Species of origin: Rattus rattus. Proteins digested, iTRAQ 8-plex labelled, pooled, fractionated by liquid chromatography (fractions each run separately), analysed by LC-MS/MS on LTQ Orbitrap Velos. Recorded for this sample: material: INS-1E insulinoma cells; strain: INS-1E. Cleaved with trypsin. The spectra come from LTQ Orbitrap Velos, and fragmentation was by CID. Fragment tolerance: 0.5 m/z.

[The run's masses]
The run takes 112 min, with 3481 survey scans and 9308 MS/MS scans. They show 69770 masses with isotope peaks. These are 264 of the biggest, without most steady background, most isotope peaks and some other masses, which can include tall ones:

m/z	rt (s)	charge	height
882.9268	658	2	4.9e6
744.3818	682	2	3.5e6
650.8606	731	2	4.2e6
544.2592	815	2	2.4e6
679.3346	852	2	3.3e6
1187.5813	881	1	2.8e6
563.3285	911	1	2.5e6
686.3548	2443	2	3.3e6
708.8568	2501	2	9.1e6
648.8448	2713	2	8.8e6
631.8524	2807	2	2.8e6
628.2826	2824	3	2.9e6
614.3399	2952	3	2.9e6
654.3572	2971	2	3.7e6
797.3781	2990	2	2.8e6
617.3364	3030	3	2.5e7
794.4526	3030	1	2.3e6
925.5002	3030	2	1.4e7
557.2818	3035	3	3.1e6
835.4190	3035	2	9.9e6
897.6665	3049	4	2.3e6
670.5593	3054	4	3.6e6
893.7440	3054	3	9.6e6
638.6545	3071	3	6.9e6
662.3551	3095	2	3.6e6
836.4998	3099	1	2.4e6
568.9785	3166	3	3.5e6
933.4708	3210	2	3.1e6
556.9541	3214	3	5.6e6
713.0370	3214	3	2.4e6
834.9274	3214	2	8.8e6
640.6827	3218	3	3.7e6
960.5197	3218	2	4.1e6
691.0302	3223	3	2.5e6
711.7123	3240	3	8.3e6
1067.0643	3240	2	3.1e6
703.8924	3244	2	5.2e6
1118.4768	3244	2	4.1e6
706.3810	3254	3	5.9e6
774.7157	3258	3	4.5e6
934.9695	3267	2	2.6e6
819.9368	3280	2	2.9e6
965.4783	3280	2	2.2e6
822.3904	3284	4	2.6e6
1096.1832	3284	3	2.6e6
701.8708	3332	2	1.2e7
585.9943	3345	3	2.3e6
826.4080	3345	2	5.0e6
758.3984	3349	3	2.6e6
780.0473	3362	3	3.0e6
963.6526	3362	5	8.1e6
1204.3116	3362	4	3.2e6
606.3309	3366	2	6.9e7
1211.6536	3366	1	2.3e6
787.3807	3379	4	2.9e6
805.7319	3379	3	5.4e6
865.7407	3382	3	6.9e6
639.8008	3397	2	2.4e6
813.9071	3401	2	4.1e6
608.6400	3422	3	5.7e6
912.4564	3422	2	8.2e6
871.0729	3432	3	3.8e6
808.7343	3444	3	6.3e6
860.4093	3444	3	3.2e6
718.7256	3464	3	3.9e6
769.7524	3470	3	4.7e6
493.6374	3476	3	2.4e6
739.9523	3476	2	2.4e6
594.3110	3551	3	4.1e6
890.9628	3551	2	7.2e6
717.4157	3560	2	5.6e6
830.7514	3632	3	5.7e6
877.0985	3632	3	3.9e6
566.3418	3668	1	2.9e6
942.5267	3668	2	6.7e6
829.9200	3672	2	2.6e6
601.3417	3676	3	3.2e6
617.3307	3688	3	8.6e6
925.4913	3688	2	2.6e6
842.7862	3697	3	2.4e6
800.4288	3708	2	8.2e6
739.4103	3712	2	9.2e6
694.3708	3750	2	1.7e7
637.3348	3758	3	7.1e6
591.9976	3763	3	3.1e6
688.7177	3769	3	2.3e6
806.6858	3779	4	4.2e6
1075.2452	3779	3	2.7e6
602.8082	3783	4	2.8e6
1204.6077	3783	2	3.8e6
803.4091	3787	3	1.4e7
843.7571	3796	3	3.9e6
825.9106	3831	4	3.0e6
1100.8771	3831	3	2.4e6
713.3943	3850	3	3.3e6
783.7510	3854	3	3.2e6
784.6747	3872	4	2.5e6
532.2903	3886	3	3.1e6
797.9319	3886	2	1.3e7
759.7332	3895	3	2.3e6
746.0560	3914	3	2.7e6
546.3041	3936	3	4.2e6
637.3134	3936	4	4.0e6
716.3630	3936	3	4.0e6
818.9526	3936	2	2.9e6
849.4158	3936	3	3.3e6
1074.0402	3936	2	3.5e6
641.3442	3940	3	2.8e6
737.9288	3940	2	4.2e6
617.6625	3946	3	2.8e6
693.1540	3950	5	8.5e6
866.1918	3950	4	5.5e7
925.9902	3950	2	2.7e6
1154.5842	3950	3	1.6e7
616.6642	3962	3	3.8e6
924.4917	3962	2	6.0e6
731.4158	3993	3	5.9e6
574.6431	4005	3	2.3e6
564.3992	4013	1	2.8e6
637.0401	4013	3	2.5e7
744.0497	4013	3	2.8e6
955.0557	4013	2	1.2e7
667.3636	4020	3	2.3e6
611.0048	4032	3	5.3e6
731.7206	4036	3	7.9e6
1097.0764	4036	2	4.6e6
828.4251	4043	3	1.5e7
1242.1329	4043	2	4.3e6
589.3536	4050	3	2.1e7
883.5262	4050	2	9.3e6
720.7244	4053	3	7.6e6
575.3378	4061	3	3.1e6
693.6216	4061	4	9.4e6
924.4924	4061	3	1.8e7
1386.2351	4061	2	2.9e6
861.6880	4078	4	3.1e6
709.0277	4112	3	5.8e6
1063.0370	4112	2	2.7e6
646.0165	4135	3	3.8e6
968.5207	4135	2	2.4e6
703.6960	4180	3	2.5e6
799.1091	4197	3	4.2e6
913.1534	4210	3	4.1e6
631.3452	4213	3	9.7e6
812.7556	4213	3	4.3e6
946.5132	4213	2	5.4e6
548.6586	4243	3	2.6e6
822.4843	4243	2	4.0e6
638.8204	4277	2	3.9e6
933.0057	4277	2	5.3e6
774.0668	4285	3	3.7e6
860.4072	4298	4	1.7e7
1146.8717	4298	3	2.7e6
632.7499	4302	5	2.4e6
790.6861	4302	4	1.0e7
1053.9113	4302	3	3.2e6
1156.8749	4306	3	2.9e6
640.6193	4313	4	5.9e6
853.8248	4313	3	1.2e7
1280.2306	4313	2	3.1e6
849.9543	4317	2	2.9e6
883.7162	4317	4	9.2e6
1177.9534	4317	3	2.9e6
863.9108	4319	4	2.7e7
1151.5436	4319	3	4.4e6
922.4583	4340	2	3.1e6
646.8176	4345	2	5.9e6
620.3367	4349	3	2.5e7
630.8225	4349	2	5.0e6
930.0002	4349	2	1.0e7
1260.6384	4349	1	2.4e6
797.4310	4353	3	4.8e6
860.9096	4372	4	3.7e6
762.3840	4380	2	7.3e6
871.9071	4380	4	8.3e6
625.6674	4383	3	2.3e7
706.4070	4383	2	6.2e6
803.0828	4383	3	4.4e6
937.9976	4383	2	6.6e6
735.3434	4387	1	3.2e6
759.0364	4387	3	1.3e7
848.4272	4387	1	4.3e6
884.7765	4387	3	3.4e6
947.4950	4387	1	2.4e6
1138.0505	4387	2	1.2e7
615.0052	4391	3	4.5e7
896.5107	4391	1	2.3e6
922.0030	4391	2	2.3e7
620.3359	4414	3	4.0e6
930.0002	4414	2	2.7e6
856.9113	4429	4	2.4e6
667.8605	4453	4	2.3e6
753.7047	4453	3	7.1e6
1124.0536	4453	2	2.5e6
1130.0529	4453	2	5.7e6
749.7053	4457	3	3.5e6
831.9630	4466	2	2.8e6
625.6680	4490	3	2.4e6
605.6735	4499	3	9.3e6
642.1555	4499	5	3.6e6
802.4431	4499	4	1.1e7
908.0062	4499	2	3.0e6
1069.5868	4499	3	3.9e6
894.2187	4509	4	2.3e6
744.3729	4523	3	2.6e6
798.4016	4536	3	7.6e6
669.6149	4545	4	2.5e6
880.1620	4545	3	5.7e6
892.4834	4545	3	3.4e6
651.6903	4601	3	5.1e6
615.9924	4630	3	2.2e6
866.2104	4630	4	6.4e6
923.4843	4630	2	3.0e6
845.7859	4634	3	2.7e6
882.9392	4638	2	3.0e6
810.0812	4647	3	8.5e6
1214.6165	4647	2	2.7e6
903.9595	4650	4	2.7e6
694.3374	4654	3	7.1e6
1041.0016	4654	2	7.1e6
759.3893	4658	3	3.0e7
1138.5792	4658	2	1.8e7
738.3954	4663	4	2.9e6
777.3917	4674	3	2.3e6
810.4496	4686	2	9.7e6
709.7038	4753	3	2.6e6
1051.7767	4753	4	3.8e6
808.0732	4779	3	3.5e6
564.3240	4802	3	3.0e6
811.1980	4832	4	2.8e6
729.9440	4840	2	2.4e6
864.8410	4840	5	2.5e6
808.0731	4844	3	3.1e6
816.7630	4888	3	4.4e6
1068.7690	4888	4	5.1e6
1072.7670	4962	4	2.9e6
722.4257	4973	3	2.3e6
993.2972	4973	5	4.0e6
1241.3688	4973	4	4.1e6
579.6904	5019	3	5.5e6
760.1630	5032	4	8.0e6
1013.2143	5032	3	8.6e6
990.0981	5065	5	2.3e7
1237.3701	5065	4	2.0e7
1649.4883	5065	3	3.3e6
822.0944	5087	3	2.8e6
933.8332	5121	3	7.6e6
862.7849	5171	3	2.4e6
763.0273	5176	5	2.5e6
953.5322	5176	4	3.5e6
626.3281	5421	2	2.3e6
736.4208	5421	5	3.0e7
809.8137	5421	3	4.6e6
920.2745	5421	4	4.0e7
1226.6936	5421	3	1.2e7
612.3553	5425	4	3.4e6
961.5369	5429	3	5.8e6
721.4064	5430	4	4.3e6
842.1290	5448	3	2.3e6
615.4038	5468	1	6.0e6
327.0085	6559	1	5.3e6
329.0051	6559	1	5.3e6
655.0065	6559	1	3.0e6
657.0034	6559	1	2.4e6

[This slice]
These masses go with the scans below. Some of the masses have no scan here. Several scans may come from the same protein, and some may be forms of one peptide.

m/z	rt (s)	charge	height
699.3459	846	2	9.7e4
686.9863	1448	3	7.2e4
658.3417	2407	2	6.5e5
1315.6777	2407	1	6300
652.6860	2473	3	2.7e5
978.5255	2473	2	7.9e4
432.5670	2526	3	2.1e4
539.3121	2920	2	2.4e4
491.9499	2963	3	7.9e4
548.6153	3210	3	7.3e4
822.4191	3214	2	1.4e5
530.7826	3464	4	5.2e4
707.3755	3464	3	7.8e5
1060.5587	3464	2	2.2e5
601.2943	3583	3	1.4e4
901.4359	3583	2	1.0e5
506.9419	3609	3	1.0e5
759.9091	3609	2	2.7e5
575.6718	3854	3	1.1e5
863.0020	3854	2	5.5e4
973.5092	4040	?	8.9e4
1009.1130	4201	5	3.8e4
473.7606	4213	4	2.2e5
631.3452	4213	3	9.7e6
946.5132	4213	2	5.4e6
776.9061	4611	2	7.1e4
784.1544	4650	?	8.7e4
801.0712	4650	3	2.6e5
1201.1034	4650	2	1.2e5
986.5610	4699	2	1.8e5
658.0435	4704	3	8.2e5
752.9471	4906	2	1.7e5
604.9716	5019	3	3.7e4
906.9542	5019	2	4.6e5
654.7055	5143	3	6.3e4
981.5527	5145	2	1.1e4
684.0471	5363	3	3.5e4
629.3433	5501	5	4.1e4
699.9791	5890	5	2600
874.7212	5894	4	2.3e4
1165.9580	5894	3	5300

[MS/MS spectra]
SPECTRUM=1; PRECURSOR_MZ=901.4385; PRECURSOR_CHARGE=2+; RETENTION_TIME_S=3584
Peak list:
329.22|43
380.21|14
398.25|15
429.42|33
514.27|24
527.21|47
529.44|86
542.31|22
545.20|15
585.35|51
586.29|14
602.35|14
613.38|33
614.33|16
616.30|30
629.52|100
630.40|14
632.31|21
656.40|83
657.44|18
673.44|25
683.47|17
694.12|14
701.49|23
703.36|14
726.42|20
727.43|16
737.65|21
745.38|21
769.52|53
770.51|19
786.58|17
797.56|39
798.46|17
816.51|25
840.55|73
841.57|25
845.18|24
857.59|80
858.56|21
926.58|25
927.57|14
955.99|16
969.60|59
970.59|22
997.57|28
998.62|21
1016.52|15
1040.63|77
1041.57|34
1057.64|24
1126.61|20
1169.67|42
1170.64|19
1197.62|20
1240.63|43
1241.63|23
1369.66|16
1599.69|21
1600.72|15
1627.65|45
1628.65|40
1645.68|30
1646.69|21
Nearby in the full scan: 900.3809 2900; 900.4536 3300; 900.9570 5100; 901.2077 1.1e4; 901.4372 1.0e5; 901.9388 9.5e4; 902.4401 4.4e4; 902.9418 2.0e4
What each peak is: 602.35 [y5]; 673.44 [y6]; 786.58 [y7]; 857.59 [y8]; 1057.64 [y10]; 529.44 [y10^2+]; 629.52 [y12^2+]; 694.12 [y13^2+]; 737.65 [y14^2+]; 845.18 [y17^2+]; 329.22 [b4]; 545.20 [b6]; 616.30 [b7]; 745.38 [b8]; 1016.52 [b11]; 514.27 [y4-NH3]; 656.40 [y6-NH3]; 769.52 [y7-NH3]; 840.55 [y8-NH3]; 969.60 [y9-NH3]; 1040.63 [y10-NH3]; 1169.67 [y11-NH3]; 398.25 [b5-H2O]; 527.21 [b6-H2O]; 816.51 [y16^2+ or b9]; 657.44 [y6-NH3 13C]; 770.51 [y7-NH3 13C]; 841.57 [y8-NH3 13C]; 858.56 [y8 13C]; 970.59 [y9-NH3 13C]; 1041.57 [y10-NH3 13C]; 1170.64 [y11-NH3 13C]
Assignment: (+42.01)-AGASSEAEAEALAAARER (99%)

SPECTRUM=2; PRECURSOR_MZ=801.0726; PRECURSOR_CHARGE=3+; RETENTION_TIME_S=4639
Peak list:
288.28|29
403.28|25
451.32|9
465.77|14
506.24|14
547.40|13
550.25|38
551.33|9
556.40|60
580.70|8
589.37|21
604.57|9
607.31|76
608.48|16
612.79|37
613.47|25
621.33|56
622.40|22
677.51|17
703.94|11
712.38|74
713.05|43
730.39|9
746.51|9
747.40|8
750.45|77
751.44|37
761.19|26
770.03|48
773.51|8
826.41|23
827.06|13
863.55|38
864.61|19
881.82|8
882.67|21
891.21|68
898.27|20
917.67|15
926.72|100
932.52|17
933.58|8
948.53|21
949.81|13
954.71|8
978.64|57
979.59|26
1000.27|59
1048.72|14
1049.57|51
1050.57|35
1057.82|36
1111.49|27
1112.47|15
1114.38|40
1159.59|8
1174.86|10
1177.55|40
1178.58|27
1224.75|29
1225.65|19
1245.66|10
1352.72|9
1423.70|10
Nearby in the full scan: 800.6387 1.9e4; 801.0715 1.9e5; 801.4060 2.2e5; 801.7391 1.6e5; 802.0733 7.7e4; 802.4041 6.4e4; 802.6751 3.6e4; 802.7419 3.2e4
What each peak is: 288.28 [y2]; 403.28 [y3]; 550.25 [y4]; 621.33 [y5]; 750.45 [y6]; 863.55 [y7]; 978.64 [y8]; 1049.57 [y9]; 1177.55 [y10]; 898.27 [y15^2+]; 506.24 [b2]; 607.31 [b3]; 1111.49 [b7]; 1224.75 [b8]; 1352.72 [b9]; 1423.70 [b10]; 712.38 [b10^2+]; 770.03 [b11^2+]; 826.41 [b12^2+]; 891.21 [b13^2+]; 926.72 [b14^2+]; 1000.27 [b15^2+]; 1057.82 [b16^2+]; 1114.38 [b17^2+]; 761.19 [b11-H2O^2+]; 917.67 [b14-H2O^2+]; 1048.72 [b16-H2O^2+]; 773.51 [a5]; 589.37 [y10^2+ or b3-H2O]; 948.53 [b6 or y16^2+]; 551.33 [y4 13C]; 608.48 [b3 13C]; 622.40 [y5 13C]; 751.44 [y6 13C]; 864.61 [y7 13C]; 979.59 [y8 13C]; 1050.57 [y9 13C]; 1112.47 [b7 13C]; 1178.58 [y10 13C]; 1225.65 [b8 13C]
Assignment: (+304.21)-SNTPPM(+15.99)YLQADIEAFDIR (99%)

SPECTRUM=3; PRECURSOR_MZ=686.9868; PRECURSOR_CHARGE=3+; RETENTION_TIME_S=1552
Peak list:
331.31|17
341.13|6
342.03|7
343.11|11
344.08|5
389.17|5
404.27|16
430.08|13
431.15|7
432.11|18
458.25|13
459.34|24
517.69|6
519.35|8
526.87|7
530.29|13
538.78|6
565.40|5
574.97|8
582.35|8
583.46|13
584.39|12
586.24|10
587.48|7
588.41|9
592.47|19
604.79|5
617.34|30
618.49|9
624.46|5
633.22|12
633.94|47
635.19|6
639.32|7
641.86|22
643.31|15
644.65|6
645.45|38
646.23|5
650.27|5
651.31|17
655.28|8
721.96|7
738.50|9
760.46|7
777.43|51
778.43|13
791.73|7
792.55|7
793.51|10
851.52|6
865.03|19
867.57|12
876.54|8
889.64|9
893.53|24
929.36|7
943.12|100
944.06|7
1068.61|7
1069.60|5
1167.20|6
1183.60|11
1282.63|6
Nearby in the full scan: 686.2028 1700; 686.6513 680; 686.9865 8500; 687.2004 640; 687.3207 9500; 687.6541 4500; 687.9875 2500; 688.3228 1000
What each peak is: no assignments
Assignment: unknown

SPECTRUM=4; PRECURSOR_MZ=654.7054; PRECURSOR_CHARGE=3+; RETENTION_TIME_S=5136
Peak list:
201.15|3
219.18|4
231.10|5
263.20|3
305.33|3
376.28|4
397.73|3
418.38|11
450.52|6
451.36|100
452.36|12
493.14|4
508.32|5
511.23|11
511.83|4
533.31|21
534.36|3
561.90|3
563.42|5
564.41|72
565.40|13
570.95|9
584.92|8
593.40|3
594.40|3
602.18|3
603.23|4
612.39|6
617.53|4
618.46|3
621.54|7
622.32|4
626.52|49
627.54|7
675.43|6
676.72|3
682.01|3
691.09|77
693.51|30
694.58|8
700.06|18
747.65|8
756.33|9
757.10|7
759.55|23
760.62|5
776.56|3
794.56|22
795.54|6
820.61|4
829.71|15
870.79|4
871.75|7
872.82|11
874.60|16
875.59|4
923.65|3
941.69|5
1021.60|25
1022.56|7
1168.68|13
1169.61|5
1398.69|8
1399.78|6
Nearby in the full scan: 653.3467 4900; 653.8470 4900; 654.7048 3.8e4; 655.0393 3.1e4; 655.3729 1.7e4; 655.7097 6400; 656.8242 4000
What each peak is: 451.36 [y1]; 564.41 [y2]; 693.51 [y3]; 794.56 [y4]; 941.69 [y5]; 418.38 [b1]; 533.31 [b2]; 759.55 [b4]; 874.60 [b5]; 1021.60 [b6]; 511.23 [b6^2+]; 1168.68 [b7]; 584.92 [b7^2+]; 1398.69 [b9]; 700.06 [b9^2+]; 756.33 [b10^2+]; 675.43 [y3-H2O]; 776.56 [y4-H2O]; 923.65 [y5-H2O]; 593.40 [y7-H2O^2+]; 626.52 [b8-H2O^2+]; 691.09 [b9-H2O^2+]; 747.65 [b10-H2O^2+]; 452.36 [y1 13C]; 534.36 [b2 13C]; 565.40 [y2 13C]; 694.58 [y3 13C]; 760.62 [b4 13C]; 795.54 [y4 13C]; 875.59 [b5 13C]; 1022.56 [b6 13C]; 1169.61 [b7 13C]; 1399.78 [b9 13C]
Assignment: (+304.21)-LDILDM(+15.99)FTEIK(+304.21) (99%)

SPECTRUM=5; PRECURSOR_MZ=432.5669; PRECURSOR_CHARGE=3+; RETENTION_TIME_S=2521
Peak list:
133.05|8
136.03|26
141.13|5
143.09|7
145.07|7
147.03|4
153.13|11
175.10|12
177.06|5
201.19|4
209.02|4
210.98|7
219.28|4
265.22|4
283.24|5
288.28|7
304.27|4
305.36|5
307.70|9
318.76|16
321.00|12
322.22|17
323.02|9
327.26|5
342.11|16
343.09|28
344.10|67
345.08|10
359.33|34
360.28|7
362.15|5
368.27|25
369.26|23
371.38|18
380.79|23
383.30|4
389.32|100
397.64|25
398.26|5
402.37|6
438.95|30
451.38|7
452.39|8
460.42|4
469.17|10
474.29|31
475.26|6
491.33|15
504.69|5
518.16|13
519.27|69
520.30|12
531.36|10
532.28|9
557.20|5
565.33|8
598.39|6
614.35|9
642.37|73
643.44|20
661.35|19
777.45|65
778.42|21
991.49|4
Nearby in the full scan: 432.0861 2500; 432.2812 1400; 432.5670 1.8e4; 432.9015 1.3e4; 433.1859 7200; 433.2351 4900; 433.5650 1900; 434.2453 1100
What each peak is: 175.10 [y1]; 288.28 [y2]; 359.33 [y3]; 474.29 [y4]; 531.36 [y5]; 614.35 [y6]; 307.70 [y6^2+]; 777.45 [y7]; 389.32 [y7^2+]; 438.95 [y8^2+]; 519.27 [b2]; 383.30 [b4^2+]; 469.17 [b6^2+]; 504.69 [b7^2+]; 460.42 [b6-H2O^2+]; 491.33 [a2]; 136.03 [immonium Y]; 360.28 [y3 13C]; 475.26 [y4 13C]; 520.30 [b2 13C]; 778.42 [y7 13C]
Assignment: (+304.21)-DVYT(-18.01)GDALR (90%)

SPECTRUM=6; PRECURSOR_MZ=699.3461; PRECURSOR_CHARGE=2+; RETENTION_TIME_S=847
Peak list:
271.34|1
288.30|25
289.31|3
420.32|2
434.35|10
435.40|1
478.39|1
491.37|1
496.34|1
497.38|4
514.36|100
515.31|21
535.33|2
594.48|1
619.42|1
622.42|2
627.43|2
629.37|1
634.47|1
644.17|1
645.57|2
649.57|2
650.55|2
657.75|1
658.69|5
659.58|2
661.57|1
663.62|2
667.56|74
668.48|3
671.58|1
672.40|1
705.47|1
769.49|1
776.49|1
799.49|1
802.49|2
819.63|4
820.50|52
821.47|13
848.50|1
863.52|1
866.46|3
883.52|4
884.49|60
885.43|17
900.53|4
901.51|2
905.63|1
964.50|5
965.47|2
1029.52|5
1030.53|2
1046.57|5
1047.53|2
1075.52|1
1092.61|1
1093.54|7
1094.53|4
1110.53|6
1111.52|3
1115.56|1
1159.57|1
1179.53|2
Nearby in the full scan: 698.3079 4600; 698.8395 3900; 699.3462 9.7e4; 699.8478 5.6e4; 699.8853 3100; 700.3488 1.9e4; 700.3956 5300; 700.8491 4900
What each peak is: 288.30 [y2]; 514.36 [y4]; 964.50 [y8]; 434.35 [b1]; 884.49 [b5]; 1110.53 [b7]; 497.38 [y4-NH3]; 866.46 [b5-H2O]; 1093.54 [b7-NH3]; 435.40 [b1 13C]; 515.31 [y4 13C]; 885.43 [b5 13C]; 965.47 [y8 13C]; 1094.53 [b7-NH3 13C]; 1111.52 [b7 13C]
Assignment: (+304.21)-ETSM(+15.99)DPELR (99%)

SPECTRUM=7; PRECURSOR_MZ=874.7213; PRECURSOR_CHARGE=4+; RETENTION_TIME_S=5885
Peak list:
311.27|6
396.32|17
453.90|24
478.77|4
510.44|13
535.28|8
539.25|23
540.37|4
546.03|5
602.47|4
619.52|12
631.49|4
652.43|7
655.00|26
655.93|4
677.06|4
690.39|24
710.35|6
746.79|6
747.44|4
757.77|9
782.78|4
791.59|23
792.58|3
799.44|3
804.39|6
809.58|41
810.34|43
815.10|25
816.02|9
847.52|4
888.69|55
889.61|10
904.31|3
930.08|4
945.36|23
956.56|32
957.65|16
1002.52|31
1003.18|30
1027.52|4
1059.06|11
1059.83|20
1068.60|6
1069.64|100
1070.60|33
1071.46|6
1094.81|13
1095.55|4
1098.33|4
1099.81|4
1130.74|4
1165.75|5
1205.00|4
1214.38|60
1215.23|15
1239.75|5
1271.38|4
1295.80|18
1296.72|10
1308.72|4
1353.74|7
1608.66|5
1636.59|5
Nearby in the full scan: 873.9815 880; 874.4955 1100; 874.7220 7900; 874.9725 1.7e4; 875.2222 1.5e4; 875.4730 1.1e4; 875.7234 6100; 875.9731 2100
What each peak is: 791.59 [y4]; 396.32 [y4^2+]; 453.90 [y5^2+]; 510.44 [y6^2+]; 546.03 [y7^2+]; 602.47 [y8^2+]; 757.77 [y10^2+]; 815.10 [y11^2+]; 888.69 [y12^2+]; 945.36 [y13^2+]; 1002.52 [y14^2+]; 1059.06 [y15^2+]; 1094.81 [y16^2+]; 1165.75 [y18^2+]; 1214.38 [y19^2+]; 710.35 [b3]; 809.58 [b4]; 956.56 [b5]; 1069.64 [b6]; 619.52 [b8^2+]; 1308.72 [b9]; 655.00 [b9^2+]; 690.39 [b10^2+]; 1295.80 [b20^2+]; 535.28 [a2]; 792.58 [y4 13C]; 957.65 [b5 13C]; 1070.60 [b6 13C]
Assignment: (+304.21)-EEFVFIPAAALDLFDYM(+15.99)LALDPSK(+304.21)R (99%)

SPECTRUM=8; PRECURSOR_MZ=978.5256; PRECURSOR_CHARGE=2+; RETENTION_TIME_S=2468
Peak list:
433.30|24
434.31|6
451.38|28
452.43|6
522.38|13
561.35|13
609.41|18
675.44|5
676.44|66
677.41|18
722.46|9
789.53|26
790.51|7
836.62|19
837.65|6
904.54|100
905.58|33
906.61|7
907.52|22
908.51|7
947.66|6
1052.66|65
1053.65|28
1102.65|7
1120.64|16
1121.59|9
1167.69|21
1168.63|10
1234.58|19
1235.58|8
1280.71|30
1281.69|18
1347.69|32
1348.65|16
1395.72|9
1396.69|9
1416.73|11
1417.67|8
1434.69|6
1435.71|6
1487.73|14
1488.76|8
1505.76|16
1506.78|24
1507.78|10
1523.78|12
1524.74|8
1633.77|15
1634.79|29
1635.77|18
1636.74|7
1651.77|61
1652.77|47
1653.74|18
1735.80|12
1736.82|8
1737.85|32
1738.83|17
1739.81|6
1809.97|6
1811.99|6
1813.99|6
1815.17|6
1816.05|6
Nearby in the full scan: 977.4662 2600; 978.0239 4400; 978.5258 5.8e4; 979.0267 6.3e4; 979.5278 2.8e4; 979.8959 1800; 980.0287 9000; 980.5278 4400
What each peak is: 451.38 [y1]; 522.38 [y2]; 609.41 [y3]; 722.46 [y4]; 836.62 [y5]; 1052.66 [y7]; 1167.69 [y8]; 1280.71 [y9]; 1395.72 [y10]; 1523.78 [y11]; 433.30 [b1]; 561.35 [b2]; 676.44 [b3]; 789.53 [b4]; 904.54 [b5]; 1120.64 [b7]; 1234.58 [b8]; 1347.69 [b9]; 1434.69 [b10]; 1505.76 [b11]; 947.66 [y6-H2O]; 1506.78 [y11-NH3]; 1102.65 [b7-H2O]; 1416.73 [b10-H2O]; 1487.73 [b11-H2O]; 452.43 [y1 13C]; 677.41 [b3 13C]; 790.51 [b4 13C]; 837.65 [y5 13C]; 905.58 [b5 13C]; 1053.65 [y7 13C]; 1121.59 [b7 13C]; 1168.63 [y8 13C]; 1235.58 [b8 13C]; 1281.69 [y9 13C]; 1348.65 [b9 13C]; 1396.69 [y10 13C]; 1417.67 [b10-H2O 13C]; 1435.71 [b10 13C]; 1507.78 [y11-NH3 13C]; 1524.74 [y11 13C]
Assignment: (+304.21)-QQDIDSENLSAK(+304.21) (99%)

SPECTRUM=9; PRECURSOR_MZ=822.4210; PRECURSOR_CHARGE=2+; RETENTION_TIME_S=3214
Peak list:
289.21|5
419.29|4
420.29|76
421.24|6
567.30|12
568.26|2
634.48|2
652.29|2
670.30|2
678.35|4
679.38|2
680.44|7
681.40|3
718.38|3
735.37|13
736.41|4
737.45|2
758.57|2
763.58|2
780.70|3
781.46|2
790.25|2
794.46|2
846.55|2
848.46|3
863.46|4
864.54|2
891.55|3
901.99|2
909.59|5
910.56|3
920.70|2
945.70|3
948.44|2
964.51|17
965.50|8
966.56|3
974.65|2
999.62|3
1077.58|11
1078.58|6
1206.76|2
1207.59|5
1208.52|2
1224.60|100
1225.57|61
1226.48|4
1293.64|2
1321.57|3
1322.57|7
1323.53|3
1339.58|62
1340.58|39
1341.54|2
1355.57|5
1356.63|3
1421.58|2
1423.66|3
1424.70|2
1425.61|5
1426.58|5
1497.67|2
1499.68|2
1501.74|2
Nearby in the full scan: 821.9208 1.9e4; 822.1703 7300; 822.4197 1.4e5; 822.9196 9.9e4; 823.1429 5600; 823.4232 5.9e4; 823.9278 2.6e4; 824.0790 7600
What each peak is: 289.21 [y2]; 678.35 [y5]; 735.37 [y6]; 863.46 [y7]; 964.51 [y8]; 1077.58 [y9]; 1224.60 [y10]; 420.29 [b1]; 567.30 [b2]; 680.44 [b3]; 781.46 [b4]; 909.59 [b5]; 966.56 [b6]; 718.38 [y6-NH3]; 1207.59 [y10-NH3]; 891.55 [b5-H2O]; 421.24 [b1 13C]; 568.26 [b2 13C]; 679.38 [y5 13C]; 681.40 [b3 13C]; 736.41 [y6 13C]; 864.54 [y7 13C]; 910.56 [b5 13C]; 965.50 [y8 13C]; 1078.58 [y9 13C]; 1208.52 [y10-NH3 13C]; 1225.57 [y10 13C]
Assignment: (+304.21)-N(+0.98)FITQGPYENR (99%)

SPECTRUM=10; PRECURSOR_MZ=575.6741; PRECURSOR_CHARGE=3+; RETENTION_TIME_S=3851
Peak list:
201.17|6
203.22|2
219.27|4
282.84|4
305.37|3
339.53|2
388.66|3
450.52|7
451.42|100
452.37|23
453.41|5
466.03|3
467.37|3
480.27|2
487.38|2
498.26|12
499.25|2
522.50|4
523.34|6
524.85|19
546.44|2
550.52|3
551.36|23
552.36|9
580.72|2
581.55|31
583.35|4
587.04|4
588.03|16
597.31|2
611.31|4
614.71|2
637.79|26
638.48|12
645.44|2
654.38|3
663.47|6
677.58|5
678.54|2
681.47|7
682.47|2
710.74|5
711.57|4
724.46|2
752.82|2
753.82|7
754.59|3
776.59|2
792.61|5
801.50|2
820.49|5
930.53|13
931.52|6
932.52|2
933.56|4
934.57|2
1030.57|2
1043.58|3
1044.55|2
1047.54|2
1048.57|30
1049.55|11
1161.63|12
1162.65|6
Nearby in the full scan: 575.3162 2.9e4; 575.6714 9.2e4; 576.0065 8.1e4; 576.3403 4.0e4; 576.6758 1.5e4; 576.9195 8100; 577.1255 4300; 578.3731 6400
What each peak is: 451.42 [y1]; 282.84 [y2^2+]; 677.58 [y3]; 792.61 [y4]; 588.03 [y8^2+]; 551.36 [b2]; 820.49 [b5]; 933.56 [b6]; 467.37 [b6^2+]; 1048.57 [b7]; 524.85 [b7^2+]; 1161.63 [b8]; 581.55 [b8^2+]; 546.44 [y2-H2O]; 523.34 [a2]; 637.79 [y9^2+ or b9^2+]; 552.36 [b2 13C]; 678.54 [y3 13C]; 934.57 [b6 13C]; 1049.55 [b7 13C]; 1162.65 [b8 13C]
Assignment: (+304.21)-M(+15.99)VPN(+0.98)GLDILK(+304.21) (95%)

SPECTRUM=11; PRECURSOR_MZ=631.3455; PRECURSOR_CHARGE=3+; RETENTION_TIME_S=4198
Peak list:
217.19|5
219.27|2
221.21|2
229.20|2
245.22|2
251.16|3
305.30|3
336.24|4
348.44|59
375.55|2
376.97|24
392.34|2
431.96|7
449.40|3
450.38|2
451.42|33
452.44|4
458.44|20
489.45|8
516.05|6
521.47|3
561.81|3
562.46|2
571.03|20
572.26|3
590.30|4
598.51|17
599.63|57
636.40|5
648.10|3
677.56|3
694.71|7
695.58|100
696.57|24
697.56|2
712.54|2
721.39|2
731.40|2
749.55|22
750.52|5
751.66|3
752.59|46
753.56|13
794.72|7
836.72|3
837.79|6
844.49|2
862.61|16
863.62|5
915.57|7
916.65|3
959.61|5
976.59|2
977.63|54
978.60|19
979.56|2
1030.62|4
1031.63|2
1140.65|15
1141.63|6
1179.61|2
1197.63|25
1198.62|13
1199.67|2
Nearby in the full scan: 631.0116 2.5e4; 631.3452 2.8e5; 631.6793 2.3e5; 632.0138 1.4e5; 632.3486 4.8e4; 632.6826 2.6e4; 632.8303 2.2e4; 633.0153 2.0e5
What each peak is: 451.42 [y1]; 598.51 [y2]; 695.58 [y3]; 348.44 [y3^2+]; 752.59 [y4]; 376.97 [y4^2+]; 915.57 [y5]; 458.44 [y5^2+]; 1030.62 [y6]; 516.05 [y6^2+]; 392.34 [b1]; 521.47 [b2]; 636.40 [b3]; 749.55 [b4]; 862.61 [b5]; 431.96 [b5^2+]; 977.63 [b6]; 489.45 [b6^2+]; 1140.65 [b7]; 571.03 [b7^2+]; 1197.63 [b8]; 599.63 [b8^2+]; 648.10 [b9^2+]; 959.61 [b6-H2O]; 452.44 [y1 13C]; 696.57 [y3 13C]; 750.52 [b4 13C]; 753.56 [y4 13C]; 863.62 [b5 13C]; 916.65 [y5 13C]; 978.60 [b6 13C]; 1031.63 [y6 13C]; 1141.63 [b7 13C]; 1198.62 [b8 13C]
Assignment: (+304.21)-SEDILDYGPFK(+304.21) (99%)

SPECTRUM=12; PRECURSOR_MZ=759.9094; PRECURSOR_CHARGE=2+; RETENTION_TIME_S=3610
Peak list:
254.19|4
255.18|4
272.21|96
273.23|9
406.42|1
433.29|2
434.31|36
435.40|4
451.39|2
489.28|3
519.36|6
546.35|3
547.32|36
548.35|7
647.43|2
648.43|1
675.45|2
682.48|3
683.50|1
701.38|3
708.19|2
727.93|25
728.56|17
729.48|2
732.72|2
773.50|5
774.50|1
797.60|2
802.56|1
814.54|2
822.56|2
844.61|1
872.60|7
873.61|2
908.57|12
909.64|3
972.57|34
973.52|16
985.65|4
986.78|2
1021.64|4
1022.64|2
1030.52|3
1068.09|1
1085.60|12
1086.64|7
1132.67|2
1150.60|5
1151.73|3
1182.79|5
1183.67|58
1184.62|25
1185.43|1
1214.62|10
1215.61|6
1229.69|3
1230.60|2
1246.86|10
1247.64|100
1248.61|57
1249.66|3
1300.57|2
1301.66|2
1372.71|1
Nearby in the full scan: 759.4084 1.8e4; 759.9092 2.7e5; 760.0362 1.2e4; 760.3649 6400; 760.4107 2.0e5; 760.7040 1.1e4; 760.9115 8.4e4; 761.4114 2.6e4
What each peak is: 272.21 [y2]; 972.57 [y8]; 1085.60 [y9]; 434.31 [b1]; 547.32 [b2]; 773.50 [b4]; 872.60 [b5]; 985.65 [b6]; 1132.67 [b7]; 1247.64 [b8]; 254.19 [y2-H2O]; 728.56 [y6-H2O]; 1229.69 [b8-H2O]; 519.36 [a2]; 435.40 [b1 13C]; 548.35 [b2 13C]; 774.50 [b4 13C]; 873.61 [b5 13C]; 973.52 [y8 13C]; 986.78 [b6 13C]; 1086.64 [y9 13C]; 1230.60 [b8-H2O 13C]; 1248.61 [b8 13C]
Assignment: (+304.21)-EIPEVLM(+15.99)DPR (99%)

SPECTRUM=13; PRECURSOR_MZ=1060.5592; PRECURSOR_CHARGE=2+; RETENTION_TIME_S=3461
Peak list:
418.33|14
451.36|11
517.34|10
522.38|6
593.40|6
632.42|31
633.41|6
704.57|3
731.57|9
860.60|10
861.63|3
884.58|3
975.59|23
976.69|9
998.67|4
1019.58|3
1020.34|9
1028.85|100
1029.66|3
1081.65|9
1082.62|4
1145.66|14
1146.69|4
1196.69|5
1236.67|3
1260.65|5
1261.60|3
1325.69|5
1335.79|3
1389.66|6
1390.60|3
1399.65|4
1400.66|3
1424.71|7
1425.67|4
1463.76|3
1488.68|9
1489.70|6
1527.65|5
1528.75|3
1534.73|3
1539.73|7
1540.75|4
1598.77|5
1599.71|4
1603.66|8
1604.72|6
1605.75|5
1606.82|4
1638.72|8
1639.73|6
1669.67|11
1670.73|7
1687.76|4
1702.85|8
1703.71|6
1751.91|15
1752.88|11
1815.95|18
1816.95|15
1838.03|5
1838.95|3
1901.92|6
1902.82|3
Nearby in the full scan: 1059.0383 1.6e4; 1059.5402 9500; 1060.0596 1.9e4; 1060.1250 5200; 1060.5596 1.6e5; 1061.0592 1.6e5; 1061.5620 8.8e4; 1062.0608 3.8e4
What each peak is: 451.36 [y1]; 522.38 [y2]; 593.40 [y3]; 884.58 [y5]; 998.67 [y6]; 1145.66 [y7]; 1260.65 [y8]; 1389.66 [y9]; 1488.68 [y10]; 1603.66 [y11]; 1702.85 [y12]; 418.33 [b1]; 517.34 [b2]; 632.42 [b3]; 731.57 [b4]; 860.60 [b5]; 975.59 [b6]; 1236.67 [b8]; 1399.65 [b9]; 1527.65 [b10]; 1598.77 [b11]; 1669.67 [b12]; 633.41 [b3 13C]; 861.63 [b5 13C]; 976.69 [b6 13C]; 1146.69 [y7 13C]; 1261.60 [y8 13C]; 1390.60 [y9 13C]; 1400.66 [b9 13C]; 1489.70 [y10 13C]; 1528.75 [b10 13C]; 1599.71 [b11 13C]; 1604.72 [y11 13C]; 1670.73 [b12 13C]; 1703.71 [y12 13C]
Assignment: (+304.21)-LVDVEDM(+15.99)NYQAAK(+304.21) (99%)

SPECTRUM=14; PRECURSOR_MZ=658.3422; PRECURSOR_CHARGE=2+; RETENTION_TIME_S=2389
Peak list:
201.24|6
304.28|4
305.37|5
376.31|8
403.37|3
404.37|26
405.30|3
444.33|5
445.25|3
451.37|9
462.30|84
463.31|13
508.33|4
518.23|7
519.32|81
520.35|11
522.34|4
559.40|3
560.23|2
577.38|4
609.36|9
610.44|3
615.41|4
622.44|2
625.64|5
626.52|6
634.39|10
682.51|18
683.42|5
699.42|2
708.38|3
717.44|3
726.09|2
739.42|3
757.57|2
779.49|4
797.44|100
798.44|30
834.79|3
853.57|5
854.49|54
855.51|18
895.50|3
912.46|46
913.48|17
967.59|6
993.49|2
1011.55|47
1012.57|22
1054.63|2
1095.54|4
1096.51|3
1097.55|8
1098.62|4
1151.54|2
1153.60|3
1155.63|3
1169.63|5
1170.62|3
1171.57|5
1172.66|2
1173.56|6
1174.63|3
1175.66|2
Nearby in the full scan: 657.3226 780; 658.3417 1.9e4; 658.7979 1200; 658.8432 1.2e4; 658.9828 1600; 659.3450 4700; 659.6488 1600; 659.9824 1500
What each peak is: 462.30 [y4]; 577.38 [y5]; 634.39 [y6]; 797.44 [y7]; 912.46 [y8]; 404.37 [b1]; 519.32 [b2]; 682.51 [b3]; 739.42 [b4]; 854.49 [b5]; 967.59 [b6]; 1054.63 [b7]; 444.33 [y4-H2O]; 559.40 [y5-H2O]; 779.49 [y7-H2O]; 895.50 [y8-NH3]; 376.31 [a1]; 405.30 [b1 13C]; 463.31 [y4 13C]; 520.35 [b2 13C]; 683.42 [b3 13C]; 798.44 [y7 13C]; 855.51 [b5 13C]; 913.48 [y8 13C]
Assignment: (+304.21)-VDYGDISSR (99%)

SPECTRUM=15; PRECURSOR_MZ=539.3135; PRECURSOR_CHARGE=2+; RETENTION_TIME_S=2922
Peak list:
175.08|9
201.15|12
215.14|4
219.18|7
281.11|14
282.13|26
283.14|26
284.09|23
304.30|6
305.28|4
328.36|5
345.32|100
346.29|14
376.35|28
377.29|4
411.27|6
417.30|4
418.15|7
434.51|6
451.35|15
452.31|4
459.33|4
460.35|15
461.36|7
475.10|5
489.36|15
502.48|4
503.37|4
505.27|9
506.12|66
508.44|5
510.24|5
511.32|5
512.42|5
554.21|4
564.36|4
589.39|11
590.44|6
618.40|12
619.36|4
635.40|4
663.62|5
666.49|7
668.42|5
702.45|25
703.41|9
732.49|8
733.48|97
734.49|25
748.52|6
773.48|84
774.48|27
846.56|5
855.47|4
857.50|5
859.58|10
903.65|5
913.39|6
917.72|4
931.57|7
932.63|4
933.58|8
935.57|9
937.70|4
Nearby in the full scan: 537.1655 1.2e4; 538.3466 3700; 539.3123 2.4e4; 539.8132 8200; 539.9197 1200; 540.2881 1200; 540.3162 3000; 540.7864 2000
What each peak is: 175.08 [y1]; 345.32 [y3]; 460.35 [y4]; 589.39 [y5]; 702.45 [y6]; 376.35 [b1]; 489.36 [b2]; 618.40 [b3]; 733.48 [b4]; 846.56 [b5]; 903.65 [b6]; 215.14 [y2-NH3]; 328.36 [y3-NH3]; 377.29 [b1 13C]; 619.36 [b3 13C]; 703.41 [y6 13C]; 734.49 [b4 13C]
Assignment: (+304.21)-ALEDLGR (99%)

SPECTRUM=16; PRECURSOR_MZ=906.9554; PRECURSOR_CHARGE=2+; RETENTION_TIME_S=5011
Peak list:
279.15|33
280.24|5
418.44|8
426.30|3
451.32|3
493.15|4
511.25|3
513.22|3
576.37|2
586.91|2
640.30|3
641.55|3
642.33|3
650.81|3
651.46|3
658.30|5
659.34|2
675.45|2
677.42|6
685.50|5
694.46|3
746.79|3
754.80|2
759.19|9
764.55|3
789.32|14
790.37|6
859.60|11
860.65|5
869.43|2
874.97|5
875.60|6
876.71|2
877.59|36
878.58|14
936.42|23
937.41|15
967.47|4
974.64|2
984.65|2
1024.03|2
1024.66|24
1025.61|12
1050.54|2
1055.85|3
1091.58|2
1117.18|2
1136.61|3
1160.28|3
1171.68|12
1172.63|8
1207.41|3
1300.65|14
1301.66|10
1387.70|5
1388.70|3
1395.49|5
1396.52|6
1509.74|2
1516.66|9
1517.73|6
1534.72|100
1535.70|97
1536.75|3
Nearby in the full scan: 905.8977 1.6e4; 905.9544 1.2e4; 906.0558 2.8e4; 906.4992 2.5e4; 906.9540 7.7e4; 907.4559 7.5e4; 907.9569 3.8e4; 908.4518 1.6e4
What each peak is: 279.15 [y2]; 426.30 [y3]; 513.22 [y4]; 789.32 [y6]; 936.42 [y7]; 1136.61 [y9]; 418.44 [b1]; 576.37 [b3]; 677.42 [b4]; 764.55 [b5]; 877.59 [b6]; 1024.66 [b7]; 1171.68 [b8]; 1300.65 [b9]; 1387.70 [b10]; 1534.72 [b11]; 859.60 [b6-H2O]; 1516.66 [b11-H2O]; 790.37 [y6 13C]; 860.65 [b6-H2O 13C]; 878.58 [b6 13C]; 937.41 [y7 13C]; 1025.61 [b7 13C]; 1172.63 [b8 13C]; 1301.66 [b9 13C]; 1388.70 [b10 13C]; 1517.73 [b11-H2O 13C]; 1535.70 [b11 13C]
Assignment: (+304.21)-ISATSIFFESM(+15.99)PY (99%)

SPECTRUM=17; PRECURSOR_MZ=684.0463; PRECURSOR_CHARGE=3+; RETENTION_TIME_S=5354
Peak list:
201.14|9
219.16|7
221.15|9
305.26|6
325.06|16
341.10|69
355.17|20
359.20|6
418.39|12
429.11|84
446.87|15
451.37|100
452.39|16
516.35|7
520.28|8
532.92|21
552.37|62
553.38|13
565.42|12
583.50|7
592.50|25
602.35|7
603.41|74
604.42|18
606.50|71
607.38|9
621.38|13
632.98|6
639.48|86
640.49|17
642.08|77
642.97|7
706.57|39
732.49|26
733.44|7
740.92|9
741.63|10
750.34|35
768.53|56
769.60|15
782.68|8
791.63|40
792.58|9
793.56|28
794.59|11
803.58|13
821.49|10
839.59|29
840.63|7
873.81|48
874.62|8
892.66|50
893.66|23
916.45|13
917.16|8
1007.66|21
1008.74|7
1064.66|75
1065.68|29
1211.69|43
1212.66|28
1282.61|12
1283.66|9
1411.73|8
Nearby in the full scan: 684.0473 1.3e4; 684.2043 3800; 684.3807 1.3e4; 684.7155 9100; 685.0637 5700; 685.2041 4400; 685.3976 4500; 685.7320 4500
What each peak is: 451.37 [y1]; 552.37 [y2]; 639.48 [y3]; 768.53 [y4]; 839.59 [y5]; 418.39 [b1]; 565.42 [b2]; 793.56 [b4]; 892.66 [b5]; 446.87 [b5^2+]; 1007.66 [b6]; 1064.66 [b7]; 532.92 [b7^2+]; 1211.69 [b8]; 606.50 [b8^2+]; 642.08 [b9^2+]; 1411.73 [b10]; 706.57 [b10^2+]; 750.34 [b11^2+]; 821.49 [y5-H2O]; 632.98 [b9-H2O^2+]; 740.92 [b11-H2O^2+]; 791.63 [b12-H2O^2+]; 452.39 [y1 13C]; 553.38 [y2 13C]; 640.49 [y3 13C]; 769.60 [y4 13C]; 794.59 [b4 13C]; 840.63 [y5 13C]; 893.66 [b5 13C]; 1008.74 [b6 13C]; 1065.68 [b7 13C]; 1212.66 [b8 13C]
Assignment: (+304.21)-LFDLVDGFAESTK(+304.21) (99%)

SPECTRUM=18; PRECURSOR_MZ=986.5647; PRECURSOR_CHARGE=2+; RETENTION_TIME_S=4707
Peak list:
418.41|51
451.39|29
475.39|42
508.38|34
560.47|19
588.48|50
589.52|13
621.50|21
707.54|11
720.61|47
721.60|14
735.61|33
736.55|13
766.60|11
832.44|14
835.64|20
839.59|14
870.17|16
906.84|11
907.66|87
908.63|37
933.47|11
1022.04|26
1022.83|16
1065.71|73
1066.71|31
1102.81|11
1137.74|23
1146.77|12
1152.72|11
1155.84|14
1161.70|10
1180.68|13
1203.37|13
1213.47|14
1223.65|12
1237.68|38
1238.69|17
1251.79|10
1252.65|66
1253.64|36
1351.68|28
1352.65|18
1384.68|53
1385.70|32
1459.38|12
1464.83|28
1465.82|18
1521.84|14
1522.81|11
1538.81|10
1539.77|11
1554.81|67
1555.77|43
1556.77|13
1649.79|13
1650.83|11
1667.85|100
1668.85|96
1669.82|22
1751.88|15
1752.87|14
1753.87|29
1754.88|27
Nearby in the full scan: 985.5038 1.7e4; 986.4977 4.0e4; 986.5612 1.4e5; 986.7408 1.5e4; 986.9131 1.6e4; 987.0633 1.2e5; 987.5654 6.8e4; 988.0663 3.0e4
What each peak is: 451.39 [y1]; 508.38 [y2]; 621.50 [y3]; 720.61 [y4]; 835.64 [y5]; 1065.71 [y7]; 1180.68 [y8]; 1237.68 [y9]; 1384.68 [y10]; 1554.81 [y12]; 418.41 [b1]; 475.39 [b2]; 588.48 [b3]; 735.61 [b4]; 907.66 [b6]; 1137.74 [b8]; 1252.65 [b9]; 1351.68 [b10]; 1464.83 [b11]; 1521.84 [b12]; 560.47 [a3]; 707.54 [a4]; 589.52 [b3 13C]; 721.60 [y4 13C]; 736.55 [b4 13C]; 908.63 [b6 13C]; 1066.71 [y7 13C]; 1238.69 [y9 13C]; 1253.64 [b9 13C]; 1352.65 [b10 13C]; 1385.70 [y10 13C]; 1465.82 [b11 13C]; 1522.81 [b12 13C]; 1555.77 [y12 13C]
Assignment: (+304.21)-LGIFGDTEDVLGK(+304.21) (99%)

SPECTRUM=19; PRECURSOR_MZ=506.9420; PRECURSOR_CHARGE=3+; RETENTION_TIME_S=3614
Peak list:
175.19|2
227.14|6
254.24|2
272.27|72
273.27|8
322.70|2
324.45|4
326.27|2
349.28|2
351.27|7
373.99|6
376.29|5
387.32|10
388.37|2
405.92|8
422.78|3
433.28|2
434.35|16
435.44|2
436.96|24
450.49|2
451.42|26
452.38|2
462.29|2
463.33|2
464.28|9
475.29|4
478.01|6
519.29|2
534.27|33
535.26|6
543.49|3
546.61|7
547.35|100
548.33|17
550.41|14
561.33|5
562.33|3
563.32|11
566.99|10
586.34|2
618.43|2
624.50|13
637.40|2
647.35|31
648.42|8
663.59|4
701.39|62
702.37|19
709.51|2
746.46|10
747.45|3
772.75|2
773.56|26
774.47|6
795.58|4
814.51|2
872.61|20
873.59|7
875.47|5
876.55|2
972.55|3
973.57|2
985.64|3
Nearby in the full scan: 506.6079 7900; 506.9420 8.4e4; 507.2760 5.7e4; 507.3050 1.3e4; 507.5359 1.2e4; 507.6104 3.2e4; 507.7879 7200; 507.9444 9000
Same neutral mass as scan 12, at another charge and at about the same time. Shared peaks include scan 12's b1, b2, b4, b5, b6, y2 and y8.
What each peak is: 175.19 [y1]; 272.27 [y2]; 387.32 [y3]; 534.27 [y4]; 647.35 [y5]; 324.45 [y5^2+]; 746.46 [y6]; 373.99 [y6^2+]; 875.47 [y7]; 972.55 [y8]; 543.49 [y9^2+]; 434.35 [b1]; 547.35 [b2]; 773.56 [b4]; 872.61 [b5]; 436.96 [b5^2+]; 985.64 [b6]; 566.99 [b7^2+]; 624.50 [b8^2+]; 388.37 [y3 13C]; 435.44 [b1 13C]; 535.26 [y4 13C]; 548.33 [b2 13C]; 648.42 [y5 13C]; 747.45 [y6 13C]; 774.47 [b4 13C]; 873.59 [b5 13C]; 876.55 [y7 13C]; 973.57 [y8 13C]
Assignment: (+304.21)-EIPEVLM(+15.99)DPR (99%)

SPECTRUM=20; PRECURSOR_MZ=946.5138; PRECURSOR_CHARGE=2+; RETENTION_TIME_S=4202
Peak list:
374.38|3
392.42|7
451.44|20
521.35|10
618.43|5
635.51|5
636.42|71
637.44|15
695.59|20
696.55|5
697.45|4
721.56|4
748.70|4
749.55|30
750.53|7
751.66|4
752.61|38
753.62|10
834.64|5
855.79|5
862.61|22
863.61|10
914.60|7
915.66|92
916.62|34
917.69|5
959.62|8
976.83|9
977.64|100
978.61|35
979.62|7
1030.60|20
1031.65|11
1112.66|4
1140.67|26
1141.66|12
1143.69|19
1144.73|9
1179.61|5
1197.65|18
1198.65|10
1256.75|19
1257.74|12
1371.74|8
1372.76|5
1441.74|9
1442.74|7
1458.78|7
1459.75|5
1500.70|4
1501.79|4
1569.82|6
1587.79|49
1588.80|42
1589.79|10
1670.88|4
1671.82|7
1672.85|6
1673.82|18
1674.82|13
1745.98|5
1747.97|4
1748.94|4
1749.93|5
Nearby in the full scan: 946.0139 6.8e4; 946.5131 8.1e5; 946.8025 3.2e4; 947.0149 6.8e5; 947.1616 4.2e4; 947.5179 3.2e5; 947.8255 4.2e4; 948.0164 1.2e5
The same neutral mass as scan 11, at another charge and at about the same time. Recurring here: scan 11's b6, b7, b8, y1, y3, y4, y5 and y6.
What each peak is: 451.44 [y1]; 695.59 [y3]; 752.61 [y4]; 915.66 [y5]; 1030.60 [y6]; 1143.69 [y7]; 1256.75 [y8]; 1371.74 [y9]; 392.42 [b1]; 521.35 [b2]; 636.42 [b3]; 749.55 [b4]; 862.61 [b5]; 977.64 [b6]; 1140.67 [b7]; 1197.65 [b8]; 1441.74 [b10]; 618.43 [b3-H2O]; 959.62 [b6-H2O]; 1179.61 [b8-H2O]; 721.56 [a4]; 834.64 [a5]; 1112.66 [a7]; 637.44 [b3 13C]; 696.55 [y3 13C]; 750.53 [b4 13C]; 753.62 [y4 13C]; 863.61 [b5 13C]; 916.62 [y5 13C]; 978.61 [b6 13C]; 1031.65 [y6 13C]; 1141.66 [b7 13C]; 1144.73 [y7 13C]; 1198.65 [b8 13C]; 1257.74 [y8 13C]; 1372.76 [y9 13C]; 1442.74 [b10 13C]
Assignment: (+304.21)-SEDILDYGPFK(+304.21) (99%)

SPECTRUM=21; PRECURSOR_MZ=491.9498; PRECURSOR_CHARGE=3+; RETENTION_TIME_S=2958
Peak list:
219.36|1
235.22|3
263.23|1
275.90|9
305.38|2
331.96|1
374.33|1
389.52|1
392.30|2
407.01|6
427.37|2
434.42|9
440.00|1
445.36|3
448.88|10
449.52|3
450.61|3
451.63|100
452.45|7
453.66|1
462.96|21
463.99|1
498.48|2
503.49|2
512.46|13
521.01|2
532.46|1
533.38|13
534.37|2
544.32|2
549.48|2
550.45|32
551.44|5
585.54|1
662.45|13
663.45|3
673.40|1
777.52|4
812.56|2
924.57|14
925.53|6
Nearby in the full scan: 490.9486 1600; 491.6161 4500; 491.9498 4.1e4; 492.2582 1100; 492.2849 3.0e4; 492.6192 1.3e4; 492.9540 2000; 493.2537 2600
What each peak is: 451.63 [y1]; 407.01 [y4^2+]; 662.45 [b3]; 777.52 [b4]; 434.42 [b1 or y1-NH3]; 452.45 [y1 13C]; 663.45 [b3 13C]
Assignment: (+304.21)-EDLDVFK(+304.21) (80%); or (+304.21)-EDLDFVK(+304.21) (15%)
These differ by one swap of neighbours.

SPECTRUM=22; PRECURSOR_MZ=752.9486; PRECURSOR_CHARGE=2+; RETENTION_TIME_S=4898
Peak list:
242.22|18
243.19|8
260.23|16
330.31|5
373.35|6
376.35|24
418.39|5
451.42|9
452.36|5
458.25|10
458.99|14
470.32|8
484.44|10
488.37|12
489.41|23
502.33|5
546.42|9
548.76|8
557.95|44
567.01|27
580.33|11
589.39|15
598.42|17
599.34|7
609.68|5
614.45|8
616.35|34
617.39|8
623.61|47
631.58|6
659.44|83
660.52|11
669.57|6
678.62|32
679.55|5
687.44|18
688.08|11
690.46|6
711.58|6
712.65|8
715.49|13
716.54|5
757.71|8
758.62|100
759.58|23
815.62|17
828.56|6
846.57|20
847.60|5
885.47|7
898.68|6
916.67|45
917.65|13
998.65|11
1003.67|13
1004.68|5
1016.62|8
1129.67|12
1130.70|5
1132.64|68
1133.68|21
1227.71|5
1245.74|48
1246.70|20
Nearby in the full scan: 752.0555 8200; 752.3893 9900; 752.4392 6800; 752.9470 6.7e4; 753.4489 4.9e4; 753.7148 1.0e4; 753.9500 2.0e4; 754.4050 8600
What each peak is: 260.23 [y2]; 373.35 [y3]; 502.33 [y4]; 589.39 [y5]; 690.46 [y6]; 846.57 [y8]; 1016.62 [y10]; 1129.67 [y11]; 376.35 [b1]; 489.41 [b2]; 546.42 [b3]; 659.44 [b4]; 758.62 [b5]; 815.62 [b6]; 916.67 [b7]; 1003.67 [b8]; 1132.64 [b9]; 1245.74 [b10]; 242.22 [y2-H2O]; 484.44 [y4-H2O]; 828.56 [y8-H2O]; 998.65 [y10-H2O]; 898.68 [b7-H2O]; 1227.71 [b10-H2O]; 631.58 [a4]; 660.52 [b4 13C]; 759.58 [b5 13C]; 847.60 [y8 13C]; 917.65 [b7 13C]; 1004.68 [b8 13C]; 1130.70 [y11 13C]; 1133.68 [b9 13C]; 1246.70 [b10 13C]
Assignment: (+304.21)-ALGLVGTSELQL (99%)

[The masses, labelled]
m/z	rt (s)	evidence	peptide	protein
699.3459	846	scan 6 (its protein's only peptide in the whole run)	(+304.21)-ETSM(+15.99)DPELR	Spr (rests on one peptide)
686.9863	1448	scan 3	not assigned	-
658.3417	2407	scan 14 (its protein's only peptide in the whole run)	(+304.21)-VDYGDISSR	Galnt1 (rests on one peptide)
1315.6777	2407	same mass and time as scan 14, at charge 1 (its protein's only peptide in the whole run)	(+304.21)-VDYGDISSR	Galnt1 (rests on one peptide)
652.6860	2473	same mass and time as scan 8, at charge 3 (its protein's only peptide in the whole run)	(+304.21)-QQDIDSENLSAK(+304.21)	Naa16 (rests on one peptide)
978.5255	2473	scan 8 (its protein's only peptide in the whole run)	(+304.21)-QQDIDSENLSAK(+304.21)	Naa16 (rests on one peptide)
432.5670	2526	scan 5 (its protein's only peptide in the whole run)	(+304.21)-DVYT(-18.01)GDALR	Psmb1 (rests on one peptide)
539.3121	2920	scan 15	(+304.21)-ALEDLGR	Acsl1
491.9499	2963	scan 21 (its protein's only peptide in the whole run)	(+304.21)-EDLDVFK(+304.21) (uncertain)	Kat6b, if the peptide is right (rests on one peptide)
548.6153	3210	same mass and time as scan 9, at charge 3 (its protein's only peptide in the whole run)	(+304.21)-N(+0.98)FITQGPYENR	Atp6v1b2 (rests on one peptide)
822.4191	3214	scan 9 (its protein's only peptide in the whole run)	(+304.21)-N(+0.98)FITQGPYENR	Atp6v1b2 (rests on one peptide)
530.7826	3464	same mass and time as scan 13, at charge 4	(+304.21)-LVDVEDM(+15.99)NYQAAK(+304.21)	Acsl1
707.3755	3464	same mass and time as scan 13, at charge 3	(+304.21)-LVDVEDM(+15.99)NYQAAK(+304.21)	Acsl1
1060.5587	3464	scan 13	(+304.21)-LVDVEDM(+15.99)NYQAAK(+304.21)	Acsl1
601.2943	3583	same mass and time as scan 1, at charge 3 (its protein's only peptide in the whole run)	(+42.01)-AGASSEAEAEALAAARER	Tp53rkb (rests on one peptide)
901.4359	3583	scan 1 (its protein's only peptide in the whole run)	(+42.01)-AGASSEAEAEALAAARER	Tp53rkb (rests on one peptide)
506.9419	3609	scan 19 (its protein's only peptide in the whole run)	(+304.21)-EIPEVLM(+15.99)DPR	Plk1 (rests on one peptide)
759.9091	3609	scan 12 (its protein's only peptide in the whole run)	(+304.21)-EIPEVLM(+15.99)DPR	Plk1 (rests on one peptide)
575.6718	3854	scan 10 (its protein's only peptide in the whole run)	(+304.21)-M(+15.99)VPN(+0.98)GLDILK(+304.21)	Agl (rests on one peptide)
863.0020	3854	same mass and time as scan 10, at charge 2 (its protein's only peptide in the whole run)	(+304.21)-M(+15.99)VPN(+0.98)GLDILK(+304.21)	Agl (rests on one peptide)
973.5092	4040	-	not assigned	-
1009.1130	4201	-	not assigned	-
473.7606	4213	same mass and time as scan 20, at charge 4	(+304.21)-SEDILDYGPFK(+304.21)	Rpn1
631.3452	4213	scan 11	(+304.21)-SEDILDYGPFK(+304.21)	Rpn1
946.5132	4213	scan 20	(+304.21)-SEDILDYGPFK(+304.21)	Rpn1
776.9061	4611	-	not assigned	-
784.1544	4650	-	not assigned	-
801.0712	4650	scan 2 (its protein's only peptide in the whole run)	(+304.21)-SNTPPM(+15.99)YLQADIEAFDIR	Mettl14 (rests on one peptide)
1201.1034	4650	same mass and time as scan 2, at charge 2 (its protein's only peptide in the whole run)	(+304.21)-SNTPPM(+15.99)YLQADIEAFDIR	Mettl14 (rests on one peptide)
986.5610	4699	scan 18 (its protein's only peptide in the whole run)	(+304.21)-LGIFGDTEDVLGK(+304.21)	Atp2a3 (rests on one peptide)
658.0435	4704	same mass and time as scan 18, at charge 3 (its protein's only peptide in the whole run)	(+304.21)-LGIFGDTEDVLGK(+304.21)	Atp2a3 (rests on one peptide)
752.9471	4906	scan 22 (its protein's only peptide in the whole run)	(+304.21)-ALGLVGTSELQL	Fhod3 (rests on one peptide)
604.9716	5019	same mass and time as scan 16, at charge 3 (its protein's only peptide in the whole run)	(+304.21)-ISATSIFFESM(+15.99)PY	Shmt1 (rests on one peptide)
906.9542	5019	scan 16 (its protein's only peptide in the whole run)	(+304.21)-ISATSIFFESM(+15.99)PY	Shmt1 (rests on one peptide)
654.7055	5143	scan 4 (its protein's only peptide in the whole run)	(+304.21)-LDILDM(+15.99)FTEIK(+304.21)	Adss2 (rests on one peptide)
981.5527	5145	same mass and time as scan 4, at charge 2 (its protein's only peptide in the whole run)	(+304.21)-LDILDM(+15.99)FTEIK(+304.21)	Adss2 (rests on one peptide)
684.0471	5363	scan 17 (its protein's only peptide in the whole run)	(+304.21)-LFDLVDGFAESTK(+304.21)	Nf1 (rests on one peptide)
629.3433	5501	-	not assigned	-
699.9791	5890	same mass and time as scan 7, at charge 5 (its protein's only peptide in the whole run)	(+304.21)-EEFVFIPAAALDLFDYM(+15.99)LALDPSK(+304.21)R	Cdk13 (rests on one peptide)
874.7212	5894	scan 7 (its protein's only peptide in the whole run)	(+304.21)-EEFVFIPAAALDLFDYM(+15.99)LALDPSK(+304.21)R	Cdk13 (rests on one peptide)
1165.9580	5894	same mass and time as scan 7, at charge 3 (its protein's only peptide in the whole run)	(+304.21)-EEFVFIPAAALDLFDYM(+15.99)LALDPSK(+304.21)R	Cdk13 (rests on one peptide)

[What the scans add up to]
- Scans 13 and 15: 2 peptides of Long-chain-fatty-acid--CoA ligase 1 (Acsl1, P18163, Rattus norvegicus). These scans cover residues 251-257 and 492-504 of its 699 residues.